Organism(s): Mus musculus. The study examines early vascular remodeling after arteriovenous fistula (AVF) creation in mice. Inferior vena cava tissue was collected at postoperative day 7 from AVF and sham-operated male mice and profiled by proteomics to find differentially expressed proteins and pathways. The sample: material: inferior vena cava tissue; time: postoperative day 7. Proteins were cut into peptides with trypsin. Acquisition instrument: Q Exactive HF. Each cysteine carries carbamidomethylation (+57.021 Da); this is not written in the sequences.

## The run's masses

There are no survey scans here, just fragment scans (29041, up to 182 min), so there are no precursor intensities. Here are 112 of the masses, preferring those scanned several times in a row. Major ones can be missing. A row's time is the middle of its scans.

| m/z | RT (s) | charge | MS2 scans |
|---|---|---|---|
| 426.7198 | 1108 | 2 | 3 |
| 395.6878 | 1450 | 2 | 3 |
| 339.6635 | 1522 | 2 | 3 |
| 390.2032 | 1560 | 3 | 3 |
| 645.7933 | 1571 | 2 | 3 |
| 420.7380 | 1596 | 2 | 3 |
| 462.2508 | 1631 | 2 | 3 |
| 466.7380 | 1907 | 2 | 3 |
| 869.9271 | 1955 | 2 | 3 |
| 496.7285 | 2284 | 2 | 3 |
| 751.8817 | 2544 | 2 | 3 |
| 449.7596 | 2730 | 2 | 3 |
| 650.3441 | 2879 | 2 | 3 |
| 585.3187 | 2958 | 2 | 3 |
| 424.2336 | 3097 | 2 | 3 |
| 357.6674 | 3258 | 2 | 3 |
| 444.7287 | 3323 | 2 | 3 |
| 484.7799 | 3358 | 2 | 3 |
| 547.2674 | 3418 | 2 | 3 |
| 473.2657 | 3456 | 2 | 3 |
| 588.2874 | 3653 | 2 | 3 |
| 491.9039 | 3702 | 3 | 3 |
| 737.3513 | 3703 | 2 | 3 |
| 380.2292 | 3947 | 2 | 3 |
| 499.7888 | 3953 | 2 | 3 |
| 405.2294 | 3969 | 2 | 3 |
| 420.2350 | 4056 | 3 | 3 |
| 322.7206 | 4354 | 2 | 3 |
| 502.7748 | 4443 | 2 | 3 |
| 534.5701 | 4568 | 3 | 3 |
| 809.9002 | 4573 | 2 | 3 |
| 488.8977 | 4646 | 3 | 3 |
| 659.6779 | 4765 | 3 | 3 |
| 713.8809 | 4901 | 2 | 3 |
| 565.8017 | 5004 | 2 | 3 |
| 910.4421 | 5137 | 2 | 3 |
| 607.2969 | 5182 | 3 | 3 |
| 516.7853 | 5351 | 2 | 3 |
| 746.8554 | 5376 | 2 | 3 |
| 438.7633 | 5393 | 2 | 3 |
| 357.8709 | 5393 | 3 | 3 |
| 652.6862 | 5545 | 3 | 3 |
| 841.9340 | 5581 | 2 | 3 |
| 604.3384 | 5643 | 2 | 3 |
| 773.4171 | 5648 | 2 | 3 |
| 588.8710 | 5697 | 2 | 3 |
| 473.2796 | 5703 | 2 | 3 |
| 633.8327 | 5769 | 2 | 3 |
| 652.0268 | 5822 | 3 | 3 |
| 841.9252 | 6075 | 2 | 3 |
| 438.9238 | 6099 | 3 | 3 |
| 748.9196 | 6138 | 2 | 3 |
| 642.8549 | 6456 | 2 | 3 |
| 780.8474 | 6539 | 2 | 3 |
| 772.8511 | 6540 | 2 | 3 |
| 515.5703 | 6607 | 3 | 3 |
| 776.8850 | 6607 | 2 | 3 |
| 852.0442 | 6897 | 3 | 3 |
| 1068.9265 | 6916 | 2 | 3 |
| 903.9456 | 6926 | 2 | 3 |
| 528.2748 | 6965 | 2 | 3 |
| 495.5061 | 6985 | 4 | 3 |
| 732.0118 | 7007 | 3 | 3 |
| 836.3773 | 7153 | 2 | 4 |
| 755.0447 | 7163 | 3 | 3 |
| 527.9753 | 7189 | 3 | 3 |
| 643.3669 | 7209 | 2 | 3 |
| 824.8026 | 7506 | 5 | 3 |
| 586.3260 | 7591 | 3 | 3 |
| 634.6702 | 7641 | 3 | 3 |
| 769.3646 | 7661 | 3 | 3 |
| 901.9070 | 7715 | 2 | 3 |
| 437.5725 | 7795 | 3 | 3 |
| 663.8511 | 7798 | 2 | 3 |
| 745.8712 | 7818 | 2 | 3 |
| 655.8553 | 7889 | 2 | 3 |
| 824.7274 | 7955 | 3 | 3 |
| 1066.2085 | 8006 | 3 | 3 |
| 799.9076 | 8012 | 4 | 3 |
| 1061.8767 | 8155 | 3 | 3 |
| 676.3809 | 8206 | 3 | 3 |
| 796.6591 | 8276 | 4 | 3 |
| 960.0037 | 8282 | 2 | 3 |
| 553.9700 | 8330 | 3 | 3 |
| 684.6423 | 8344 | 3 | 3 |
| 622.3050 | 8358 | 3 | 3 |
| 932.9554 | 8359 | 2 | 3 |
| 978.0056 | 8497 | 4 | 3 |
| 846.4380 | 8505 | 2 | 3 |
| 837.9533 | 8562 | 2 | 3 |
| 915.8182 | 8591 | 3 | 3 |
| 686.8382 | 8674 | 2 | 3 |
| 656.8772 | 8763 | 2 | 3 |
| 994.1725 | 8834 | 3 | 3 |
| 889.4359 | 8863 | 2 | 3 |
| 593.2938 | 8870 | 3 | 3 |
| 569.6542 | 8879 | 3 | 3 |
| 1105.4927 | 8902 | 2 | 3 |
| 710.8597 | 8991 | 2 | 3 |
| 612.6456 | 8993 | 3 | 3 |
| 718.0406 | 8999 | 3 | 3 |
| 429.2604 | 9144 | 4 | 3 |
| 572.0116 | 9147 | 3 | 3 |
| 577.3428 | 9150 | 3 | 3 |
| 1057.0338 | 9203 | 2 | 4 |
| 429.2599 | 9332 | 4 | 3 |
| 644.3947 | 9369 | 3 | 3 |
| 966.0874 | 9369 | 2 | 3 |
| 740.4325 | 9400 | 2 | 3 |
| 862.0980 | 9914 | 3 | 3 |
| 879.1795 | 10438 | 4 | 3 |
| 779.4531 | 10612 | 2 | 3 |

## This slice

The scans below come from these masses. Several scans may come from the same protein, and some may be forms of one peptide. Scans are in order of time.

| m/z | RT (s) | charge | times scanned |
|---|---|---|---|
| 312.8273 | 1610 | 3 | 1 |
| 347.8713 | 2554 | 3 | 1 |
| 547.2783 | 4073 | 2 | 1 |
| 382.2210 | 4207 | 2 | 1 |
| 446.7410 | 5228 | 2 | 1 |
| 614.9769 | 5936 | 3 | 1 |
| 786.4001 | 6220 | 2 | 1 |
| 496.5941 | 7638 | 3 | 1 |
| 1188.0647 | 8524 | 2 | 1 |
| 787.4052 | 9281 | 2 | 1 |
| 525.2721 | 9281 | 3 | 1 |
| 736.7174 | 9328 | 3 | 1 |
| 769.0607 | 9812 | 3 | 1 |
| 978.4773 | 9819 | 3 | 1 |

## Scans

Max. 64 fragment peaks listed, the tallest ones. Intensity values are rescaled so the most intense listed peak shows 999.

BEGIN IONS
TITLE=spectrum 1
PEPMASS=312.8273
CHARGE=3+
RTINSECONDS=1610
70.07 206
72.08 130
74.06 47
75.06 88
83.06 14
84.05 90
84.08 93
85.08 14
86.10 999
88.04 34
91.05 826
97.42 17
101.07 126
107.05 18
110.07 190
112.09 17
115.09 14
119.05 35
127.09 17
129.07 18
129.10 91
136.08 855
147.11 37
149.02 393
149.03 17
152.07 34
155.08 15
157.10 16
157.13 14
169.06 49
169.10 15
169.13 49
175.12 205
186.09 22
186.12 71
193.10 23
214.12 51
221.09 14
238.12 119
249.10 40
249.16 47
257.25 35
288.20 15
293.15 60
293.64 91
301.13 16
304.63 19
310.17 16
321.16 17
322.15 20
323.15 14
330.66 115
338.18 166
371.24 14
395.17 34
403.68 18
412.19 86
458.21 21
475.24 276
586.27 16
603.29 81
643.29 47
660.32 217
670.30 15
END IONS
Candidate peptides:
1. LYGQHYR, probability 0.99
Marked peaks:
- immonium Q-NH3, 84.05
- immonium L/I, 86.10
- immonium Q, 101.07
- immonium H, 110.07
- immonium R-NH3, 112.09
- immonium Y, 136.08
- y1, 175.12
- int(GQ), 186.09
- int(YG-CO), 193.10
- int(YG), 221.09
- y3 2+, 238.12
- a2, 249.16
- y4-NH3 2+, 293.64
- int(HY), 301.13
- y2-NH3, 321.16
- y5-NH3 2+, 322.15
- int(GQH), 323.15
- y5 2+, 330.66
- y2, 338.18
- y6-NH3 2+, 403.68
- y6 2+, 412.19
- y3-NH3, 458.21
- y3, 475.24
- y4-NH3, 586.27
- y4, 603.29
- y5-NH3, 643.29
- y5, 660.32

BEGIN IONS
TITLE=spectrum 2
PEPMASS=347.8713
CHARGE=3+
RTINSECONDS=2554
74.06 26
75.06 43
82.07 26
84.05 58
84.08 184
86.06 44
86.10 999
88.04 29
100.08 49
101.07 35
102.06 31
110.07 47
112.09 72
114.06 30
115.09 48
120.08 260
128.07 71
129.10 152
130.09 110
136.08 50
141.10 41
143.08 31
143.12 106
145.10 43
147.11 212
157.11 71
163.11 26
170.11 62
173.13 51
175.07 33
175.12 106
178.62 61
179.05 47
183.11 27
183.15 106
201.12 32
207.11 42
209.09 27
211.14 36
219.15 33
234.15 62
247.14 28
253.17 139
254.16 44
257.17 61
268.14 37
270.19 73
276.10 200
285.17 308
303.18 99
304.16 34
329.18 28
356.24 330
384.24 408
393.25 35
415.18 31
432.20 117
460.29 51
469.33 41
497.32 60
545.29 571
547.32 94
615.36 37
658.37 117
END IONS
Candidate peptides:
1. RQVLIRPC, probability 0.99
Marked peaks:
- immonium Q-NH3, 84.05
- immonium L/I, 86.10
- immonium Q, 101.07
- immonium R-NH3, 112.09
- y1, 179.05
- int(RP), 254.16
- a2, 257.17
- b2-NH3, 268.14
- int(IR), 270.19
- y2, 276.10
- b2, 285.17
- a3, 356.24
- b3, 384.24
- y3-NH3, 415.18
- y3, 432.20
- a4, 469.33
- b4, 497.32
- y4, 545.29
- y5, 658.37

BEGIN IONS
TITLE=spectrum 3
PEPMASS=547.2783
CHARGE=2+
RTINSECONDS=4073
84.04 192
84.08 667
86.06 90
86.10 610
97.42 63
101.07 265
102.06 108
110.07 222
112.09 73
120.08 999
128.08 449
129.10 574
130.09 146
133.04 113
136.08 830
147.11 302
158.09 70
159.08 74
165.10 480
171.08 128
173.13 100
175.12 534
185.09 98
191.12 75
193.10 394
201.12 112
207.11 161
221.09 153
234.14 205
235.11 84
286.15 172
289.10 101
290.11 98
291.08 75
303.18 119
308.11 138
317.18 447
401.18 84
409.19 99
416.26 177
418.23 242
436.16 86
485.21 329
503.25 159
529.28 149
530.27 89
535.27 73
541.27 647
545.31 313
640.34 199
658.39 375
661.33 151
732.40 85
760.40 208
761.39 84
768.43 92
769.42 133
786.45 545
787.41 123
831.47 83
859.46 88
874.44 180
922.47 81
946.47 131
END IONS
Candidate peptides:
1. FCQLEIQR, probability 0.99
Marked peaks:
- immonium E-H2O, 84.04
- immonium L/I, 86.10
- immonium Q, 101.07
- immonium E, 102.06
- immonium R-NH3, 112.09
- immonium F, 120.08
- immonium C(cam), 133.04
- y1-NH3, 158.09
- y1, 175.12
- y2-NH3, 286.15
- y2, 303.18
- b2, 308.11
- y3, 416.26
- b3, 436.16
- y4, 545.31
- y5, 658.39
- y6-H2O, 768.43
- y6-NH3, 769.42
- y6, 786.45
- y7, 946.47

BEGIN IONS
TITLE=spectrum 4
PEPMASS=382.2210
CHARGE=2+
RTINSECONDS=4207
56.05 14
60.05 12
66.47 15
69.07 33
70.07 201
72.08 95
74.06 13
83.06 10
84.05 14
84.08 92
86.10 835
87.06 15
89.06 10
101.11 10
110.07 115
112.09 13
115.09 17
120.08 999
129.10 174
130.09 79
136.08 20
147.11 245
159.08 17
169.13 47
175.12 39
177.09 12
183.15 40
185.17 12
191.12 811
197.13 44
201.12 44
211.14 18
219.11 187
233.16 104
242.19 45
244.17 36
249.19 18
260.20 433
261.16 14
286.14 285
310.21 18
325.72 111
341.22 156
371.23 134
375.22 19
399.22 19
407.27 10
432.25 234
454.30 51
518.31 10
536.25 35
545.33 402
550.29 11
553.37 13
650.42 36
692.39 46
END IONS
Candidate peptides:
1. AFIGDIK, probability 0.99
Marked peaks:
- immonium K-NH3, 84.08
- immonium L/I, 86.10
- immonium K, 101.11
- immonium F, 120.08
- y1-H2O, 129.10
- y1-NH3, 130.09
- y1, 147.11
- a2, 191.12
- b2, 219.11
- int(FI-CO), 233.16
- y2-H2O, 242.19
- y2, 260.20
- int(FI), 261.16
- int(IGD), 286.14
- y3, 375.22
- int(IGDI), 399.22
- y4, 432.25
- y5, 545.33
- y6, 692.39

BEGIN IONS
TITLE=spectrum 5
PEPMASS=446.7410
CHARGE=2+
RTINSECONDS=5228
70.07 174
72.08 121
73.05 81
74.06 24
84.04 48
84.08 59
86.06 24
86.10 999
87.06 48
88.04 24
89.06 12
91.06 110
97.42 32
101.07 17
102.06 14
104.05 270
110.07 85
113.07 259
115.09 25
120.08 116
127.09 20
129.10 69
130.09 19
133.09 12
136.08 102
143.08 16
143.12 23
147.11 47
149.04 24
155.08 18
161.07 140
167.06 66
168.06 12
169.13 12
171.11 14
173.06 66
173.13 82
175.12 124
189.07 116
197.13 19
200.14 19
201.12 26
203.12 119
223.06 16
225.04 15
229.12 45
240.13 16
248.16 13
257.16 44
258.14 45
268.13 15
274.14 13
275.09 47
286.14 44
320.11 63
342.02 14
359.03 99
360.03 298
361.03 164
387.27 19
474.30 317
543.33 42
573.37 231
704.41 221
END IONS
Candidate peptides:
1. GMMVSLVR, probability 0.99
Marked peaks:
- immonium V, 72.08
- immonium L/I, 86.10
- immonium M, 104.05
- a2, 161.07
- int(SL-CO), 173.13
- y1, 175.12
- b2, 189.07
- int(SL), 201.12
- y2-NH3, 257.16
- b3, 320.11
- y3, 387.27
- y4, 474.30
- y5, 573.37
- y6, 704.41

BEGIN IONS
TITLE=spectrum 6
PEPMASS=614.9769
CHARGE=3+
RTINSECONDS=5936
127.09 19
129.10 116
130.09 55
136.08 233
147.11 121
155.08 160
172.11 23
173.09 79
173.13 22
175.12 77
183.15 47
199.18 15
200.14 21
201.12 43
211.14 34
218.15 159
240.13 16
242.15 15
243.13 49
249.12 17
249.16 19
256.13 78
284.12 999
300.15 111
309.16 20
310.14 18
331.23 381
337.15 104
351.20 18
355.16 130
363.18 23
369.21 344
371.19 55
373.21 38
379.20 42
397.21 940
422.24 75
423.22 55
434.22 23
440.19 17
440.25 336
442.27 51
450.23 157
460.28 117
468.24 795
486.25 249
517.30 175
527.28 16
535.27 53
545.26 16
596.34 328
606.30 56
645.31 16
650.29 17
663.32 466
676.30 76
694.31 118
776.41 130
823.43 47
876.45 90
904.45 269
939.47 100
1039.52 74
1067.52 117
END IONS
Candidate peptides:
1. DRYASTPLYLGATAGMR, probability 0.99
Marked peaks:
- immonium Y, 136.08
- y1, 175.12
- int(LGA), 242.15
- y3, 363.18
- y4, 434.22
- y5, 535.27
- y6, 606.30
- y7-H2O, 645.31
- y7, 663.32
- b6-H2O, 676.30
- b6, 694.31
- y8, 776.41
- a8, 876.45
- b8, 904.45
- y9, 939.47
- a9, 1039.52
- b9, 1067.52

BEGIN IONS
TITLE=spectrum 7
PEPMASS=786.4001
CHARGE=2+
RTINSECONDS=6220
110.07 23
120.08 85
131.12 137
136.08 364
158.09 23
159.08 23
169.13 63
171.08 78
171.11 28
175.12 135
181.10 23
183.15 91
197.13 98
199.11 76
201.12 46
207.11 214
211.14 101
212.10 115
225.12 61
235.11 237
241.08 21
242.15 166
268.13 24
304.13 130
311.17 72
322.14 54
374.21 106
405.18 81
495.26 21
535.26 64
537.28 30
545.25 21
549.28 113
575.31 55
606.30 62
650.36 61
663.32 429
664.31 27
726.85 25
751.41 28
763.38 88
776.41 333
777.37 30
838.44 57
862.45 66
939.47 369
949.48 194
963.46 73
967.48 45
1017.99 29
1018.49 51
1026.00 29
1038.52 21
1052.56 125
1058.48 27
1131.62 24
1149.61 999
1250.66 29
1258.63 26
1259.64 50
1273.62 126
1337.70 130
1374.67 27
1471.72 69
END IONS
Against scan 6, the neutral mass is about 271.12 Da lighter. Recurring here: that scan's y1, y5, y6, y7, y8 and y9.
Candidate peptides:
1. YASTPLYLGATAGMR, probability 0.99
Marked peaks:
- immonium Y, 136.08
- y1-NH3, 158.09
- int(AS), 159.08
- int(LG), 171.11
- y1, 175.12
- int(TP-H2O), 181.10
- int(PL-CO), 183.15
- int(TP), 199.11
- a2, 207.11
- int(PL), 211.14
- b2, 235.11
- int(LGA), 242.15
- b3-H2O, 304.13
- b3, 322.14
- b4-H2O, 405.18
- y5, 535.26
- y11 2+, 575.31
- y6, 606.30
- y7, 663.32
- y8, 776.41
- y9, 939.47
- y10, 1052.56
- y11, 1149.61
- y12, 1250.66
- y13, 1337.70

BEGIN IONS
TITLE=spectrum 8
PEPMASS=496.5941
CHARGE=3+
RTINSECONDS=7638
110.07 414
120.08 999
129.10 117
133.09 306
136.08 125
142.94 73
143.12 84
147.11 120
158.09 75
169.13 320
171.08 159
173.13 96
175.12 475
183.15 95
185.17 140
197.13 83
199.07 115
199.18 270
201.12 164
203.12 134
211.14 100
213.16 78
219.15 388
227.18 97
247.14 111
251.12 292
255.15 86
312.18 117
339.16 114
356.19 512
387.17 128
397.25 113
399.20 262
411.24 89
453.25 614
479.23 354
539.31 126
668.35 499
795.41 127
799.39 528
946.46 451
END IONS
Candidate peptides:
1. ESLIVFMEQVHR, probability 0.99
Marked peaks:
- immonium H, 110.07
- immonium F, 120.08
- y1-NH3, 158.09
- int(SL-CO), 173.13
- y1, 175.12
- int(IV-CO), 185.17
- b2-H2O, 199.07
- int(LI-CO), 199.18
- int(SL), 201.12
- int(IV), 213.16
- int(VF-CO), 219.15
- int(LI), 227.18
- int(VF), 247.14
- y2, 312.18
- y3, 411.24
- y4, 539.31
- y5, 668.35
- y6, 799.39
- y7, 946.46

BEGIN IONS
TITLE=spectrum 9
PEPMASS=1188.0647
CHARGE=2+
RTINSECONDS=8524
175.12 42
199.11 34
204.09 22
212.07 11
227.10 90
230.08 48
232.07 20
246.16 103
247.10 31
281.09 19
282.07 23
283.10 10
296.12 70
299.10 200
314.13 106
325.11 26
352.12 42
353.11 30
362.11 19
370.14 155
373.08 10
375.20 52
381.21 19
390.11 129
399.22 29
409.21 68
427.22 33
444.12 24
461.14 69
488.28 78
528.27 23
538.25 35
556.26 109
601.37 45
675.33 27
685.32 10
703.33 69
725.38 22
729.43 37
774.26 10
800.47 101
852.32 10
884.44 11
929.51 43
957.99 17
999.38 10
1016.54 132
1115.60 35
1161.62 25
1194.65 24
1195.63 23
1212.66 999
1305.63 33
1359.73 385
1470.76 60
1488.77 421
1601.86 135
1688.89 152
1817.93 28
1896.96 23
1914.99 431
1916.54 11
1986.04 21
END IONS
Candidate peptides: unknown

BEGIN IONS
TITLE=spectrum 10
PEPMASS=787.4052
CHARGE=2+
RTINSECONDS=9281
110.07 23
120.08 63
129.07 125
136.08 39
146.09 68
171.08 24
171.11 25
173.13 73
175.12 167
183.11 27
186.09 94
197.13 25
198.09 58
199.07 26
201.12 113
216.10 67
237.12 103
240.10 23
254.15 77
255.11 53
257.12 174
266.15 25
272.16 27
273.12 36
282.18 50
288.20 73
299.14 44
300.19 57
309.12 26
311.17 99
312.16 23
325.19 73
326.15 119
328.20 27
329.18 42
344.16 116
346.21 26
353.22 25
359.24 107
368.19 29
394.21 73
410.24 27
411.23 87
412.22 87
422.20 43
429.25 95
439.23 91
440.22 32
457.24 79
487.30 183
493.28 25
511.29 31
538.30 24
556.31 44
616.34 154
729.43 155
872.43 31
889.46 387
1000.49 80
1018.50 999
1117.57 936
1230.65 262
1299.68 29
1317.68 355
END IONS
Candidate peptides:
1. AGQSLVECLEQALR, probability 0.99
Marked peaks:
- b2, 129.07
- int(SL-CO), 173.13
- y1, 175.12
- int(SL-H2O), 183.11
- int(GQ), 186.09
- int(QS-H2O), 198.09
- int(SL), 201.12
- int(QS), 216.10
- b3-NH3, 240.10
- int(GQS-H2O), 255.11
- b3, 257.12
- int(GQS), 273.12
- int(SLV-H2O), 282.18
- y2, 288.20
- int(SLV), 300.19
- int(QSL-H2O), 311.17
- b4-H2O, 326.15
- int(QSL), 329.18
- b4, 344.16
- y3, 359.24
- a5, 429.25
- b5-H2O, 439.23
- b5-NH3, 440.22
- b5, 457.24
- y4, 487.30
- b6-H2O, 538.30
- b6, 556.31
- y5, 616.34
- y6, 729.43
- y7-NH3, 872.43
- y7, 889.46
- y8-H2O, 1000.49
- y8, 1018.50
- y9, 1117.57
- y10, 1230.65
- y11-H2O, 1299.68
- y11, 1317.68

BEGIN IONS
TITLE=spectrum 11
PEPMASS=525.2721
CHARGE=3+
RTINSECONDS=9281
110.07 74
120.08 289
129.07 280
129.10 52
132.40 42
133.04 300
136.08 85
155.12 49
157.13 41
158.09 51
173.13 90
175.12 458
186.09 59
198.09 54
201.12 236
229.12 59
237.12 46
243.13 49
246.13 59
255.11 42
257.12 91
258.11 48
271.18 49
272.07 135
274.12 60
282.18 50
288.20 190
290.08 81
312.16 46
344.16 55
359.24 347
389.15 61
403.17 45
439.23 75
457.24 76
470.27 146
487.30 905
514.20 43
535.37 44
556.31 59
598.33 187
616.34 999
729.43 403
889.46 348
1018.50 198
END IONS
Same neutral mass as scan 10, in a different charge state and at about the same time. The peaks in common include scan 10's y1, y2, y3, y4, y5, y6, y7 and y8.
Candidate peptides:
1. AGQSLVECLEQALR, probability 0.99
Marked peaks:
- b2, 129.07
- immonium C(cam), 133.04
- y1-NH3, 158.09
- int(SL-CO), 173.13
- y1, 175.12
- int(GQ), 186.09
- int(SL), 201.12
- int(VE), 229.12
- int(LE), 243.13
- int(CL-CO), 246.13
- b3, 257.12
- int(EQ), 258.11
- y2-NH3, 271.18
- int(EC-H2O), 272.07
- int(CL), 274.12
- y2, 288.20
- int(EC), 290.08
- b4, 344.16
- y3, 359.24
- int(VEC), 389.15
- int(ECL), 403.17
- b5-H2O, 439.23
- b5, 457.24
- y4-NH3, 470.27
- y4, 487.30
- b6, 556.31
- y5-H2O, 598.33
- y5, 616.34
- y6, 729.43
- y7, 889.46
- y8, 1018.50

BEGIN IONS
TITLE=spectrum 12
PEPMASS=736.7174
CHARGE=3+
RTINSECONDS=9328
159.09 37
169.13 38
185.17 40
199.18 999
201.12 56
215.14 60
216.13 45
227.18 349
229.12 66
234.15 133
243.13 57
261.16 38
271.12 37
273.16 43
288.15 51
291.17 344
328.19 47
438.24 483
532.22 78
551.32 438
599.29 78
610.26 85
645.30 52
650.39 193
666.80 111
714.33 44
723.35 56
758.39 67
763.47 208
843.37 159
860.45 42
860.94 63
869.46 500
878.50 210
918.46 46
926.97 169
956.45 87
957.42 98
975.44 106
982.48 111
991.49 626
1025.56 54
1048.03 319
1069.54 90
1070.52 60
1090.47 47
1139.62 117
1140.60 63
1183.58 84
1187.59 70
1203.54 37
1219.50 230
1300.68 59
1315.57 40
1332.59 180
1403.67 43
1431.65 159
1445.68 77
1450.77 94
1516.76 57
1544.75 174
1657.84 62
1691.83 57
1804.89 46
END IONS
Candidate peptides:
1. ILEDMRPVDNFDLVLFGSK, probability 0.99
Marked peaks:
- a2, 199.18
- int(DL-CO), 201.12
- int(LE-CO), 215.14
- y2-H2O, 216.13
- b2, 227.18
- int(DL), 229.12
- y2, 234.15
- int(LE), 243.13
- int(LF), 261.16
- y3-H2O, 273.16
- int(MR), 288.15
- y3, 291.17
- int(DLV), 328.19
- y4, 438.24
- int(EDMR), 532.22
- y5, 551.32
- y6, 650.39
- b12 2+, 723.35
- b6, 758.39
- y7, 763.47
- y15-H2O 2+, 860.45
- y15-NH3 2+, 860.94
- y15 2+, 869.46
- y8, 878.50
- y16 2+, 926.97
- y17-H2O 2+, 982.48
- y17 2+, 991.49
- y9, 1025.56
- y18 2+, 1048.03
- b9, 1069.54
- y10, 1139.62
- b10, 1183.58
- b12, 1445.68
- y13, 1450.77
- b14, 1657.84

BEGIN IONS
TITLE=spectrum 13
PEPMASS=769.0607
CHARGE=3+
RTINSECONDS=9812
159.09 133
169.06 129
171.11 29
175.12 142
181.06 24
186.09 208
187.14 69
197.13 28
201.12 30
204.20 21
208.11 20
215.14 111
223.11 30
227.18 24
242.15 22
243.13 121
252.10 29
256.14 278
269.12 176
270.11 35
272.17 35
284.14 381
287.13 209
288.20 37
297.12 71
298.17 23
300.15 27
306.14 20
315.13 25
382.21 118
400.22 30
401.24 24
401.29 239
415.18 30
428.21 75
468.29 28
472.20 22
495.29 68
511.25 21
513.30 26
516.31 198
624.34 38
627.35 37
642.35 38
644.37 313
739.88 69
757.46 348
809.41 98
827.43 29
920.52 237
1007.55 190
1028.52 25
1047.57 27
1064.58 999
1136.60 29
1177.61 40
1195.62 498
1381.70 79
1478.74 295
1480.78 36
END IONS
Candidate peptides:
1. GQTLLEGQPWMGSYLQDLLR, probability 0.99
Marked peaks:
- immonium W, 159.09
- b2-NH3, 169.06
- y1, 175.12
- b2, 186.09
- int(TL-CO), 187.14
- int(TL-H2O), 197.13
- int(TL), 215.14
- int(LL), 227.18
- int(LQ), 242.15
- int(LE), 243.13
- int(PW-CO), 256.14
- b3-H2O, 269.12
- b3-NH3, 270.11
- int(PW), 284.14
- b3, 287.13
- y2, 288.20
- int(EGQ-H2O), 297.12
- int(EGQ), 315.13
- b4-H2O, 382.21
- b4, 400.22
- y3, 401.29
- int(PWM), 415.18
- int(LEGQ), 428.21
- int(PWMG), 472.20
- b5-H2O, 495.29
- b5, 513.30
- y4, 516.31
- b6-H2O, 624.34
- y5-NH3, 627.35
- b6, 642.35
- y5, 644.37
- y12 2+, 739.88
- y6, 757.46
- b8-H2O, 809.41
- b8, 827.43
- y7, 920.52
- y8, 1007.55
- y9, 1064.58
- y10-H2O, 1177.61
- y10, 1195.62
- y11, 1381.70
- y12, 1478.74

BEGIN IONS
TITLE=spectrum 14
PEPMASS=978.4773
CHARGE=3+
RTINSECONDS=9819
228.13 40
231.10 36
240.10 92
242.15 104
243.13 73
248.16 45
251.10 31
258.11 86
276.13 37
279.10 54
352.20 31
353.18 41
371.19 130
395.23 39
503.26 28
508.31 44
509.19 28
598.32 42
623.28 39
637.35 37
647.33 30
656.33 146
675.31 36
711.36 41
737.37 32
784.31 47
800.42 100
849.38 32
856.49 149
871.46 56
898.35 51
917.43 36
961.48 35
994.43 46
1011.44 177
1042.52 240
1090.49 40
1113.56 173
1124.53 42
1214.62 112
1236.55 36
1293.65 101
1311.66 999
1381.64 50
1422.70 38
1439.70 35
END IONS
Candidate peptides:
1. YDTEFQNLLEQLQPTAGNAYELFTK, probability 0.99
Marked peaks:
- int(NL), 228.13
- int(TE), 231.10
- int(EQ-H2O), 240.10
- int(QL), 242.15
- int(LE), 243.13
- y2, 248.16
- a2, 251.10
- int(EQ), 258.11
- int(FQ), 276.13
- b2, 279.10
- int(LEQ-H2O), 353.18
- int(LEQ), 371.19
- y3, 395.23
- int(FQNL), 503.26
- y4, 508.31
- b4, 509.19
- y5, 637.35
- y12-H2O 2+, 647.33
- y12 2+, 656.33
- y13-H2O 2+, 711.36
- b6, 784.31
- y6, 800.42
- y7, 871.46
- b7, 898.35
- b8-NH3, 994.43
- b8, 1011.44
- y9, 1042.52
- y10, 1113.56
- b9, 1124.53
- y11, 1214.62
- b10-NH3, 1236.55
- y12-H2O, 1293.65
- y12, 1311.66
- b11, 1381.64
- y13-NH3, 1422.70
- y13, 1439.70

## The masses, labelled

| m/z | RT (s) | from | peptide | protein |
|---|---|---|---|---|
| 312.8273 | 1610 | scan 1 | LYGQHYR | Entpd2 |
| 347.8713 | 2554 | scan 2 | RQVLIRPC | Rps15a |
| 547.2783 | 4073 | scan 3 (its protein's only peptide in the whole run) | FCQLEIQR | Ccn5 (rests on one peptide) |
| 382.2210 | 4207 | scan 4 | AFIGDIK | Itih1 |
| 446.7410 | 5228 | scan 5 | GMMVSLVR | Col6a6 |
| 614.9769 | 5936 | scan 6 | DRYASTPLYLGATAGMR | Entpd2 |
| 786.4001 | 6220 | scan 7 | YASTPLYLGATAGMR | Entpd2 |
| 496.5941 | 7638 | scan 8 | ESLIVFMEQVHR | Cpxm2 |
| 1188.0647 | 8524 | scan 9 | unknown | - |
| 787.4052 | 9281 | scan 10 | AGQSLVECLEQALR | Entpd2 |
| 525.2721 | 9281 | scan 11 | AGQSLVECLEQALR | Entpd2 |
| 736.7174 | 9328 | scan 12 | ILEDMRPVDNFDLVLFGSK | Itih1 |
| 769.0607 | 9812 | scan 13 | GQTLLEGQPWMGSYLQDLLR | Col6a6 |
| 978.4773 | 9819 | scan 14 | YDTEFQNLLEQLQPTAGNAYELFTK | Bak1 |

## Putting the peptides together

- Scans 1, 6, 7, 10 and 11: 4 peptides of Ectonucleoside triphosphate diphosphohydrolase 2 (Entpd2, O55026). These scans cover residues 92-105, 110-126 and 228-234 of its 495 residues.
- Scans 4 and 12: 2 peptides of Inter-alpha-trypsin inhibitor heavy chain H1 (Itih1, Q61702). These scans cover residues 105-111 and 315-333 of its 907 residues.
- Scans 5 and 13: 2 peptides of Collagen alpha-6(VI) chain (Col6a6, Q8C6K9). These scans cover residues 1199-1218 and 1777-1784 of its 2265 residues.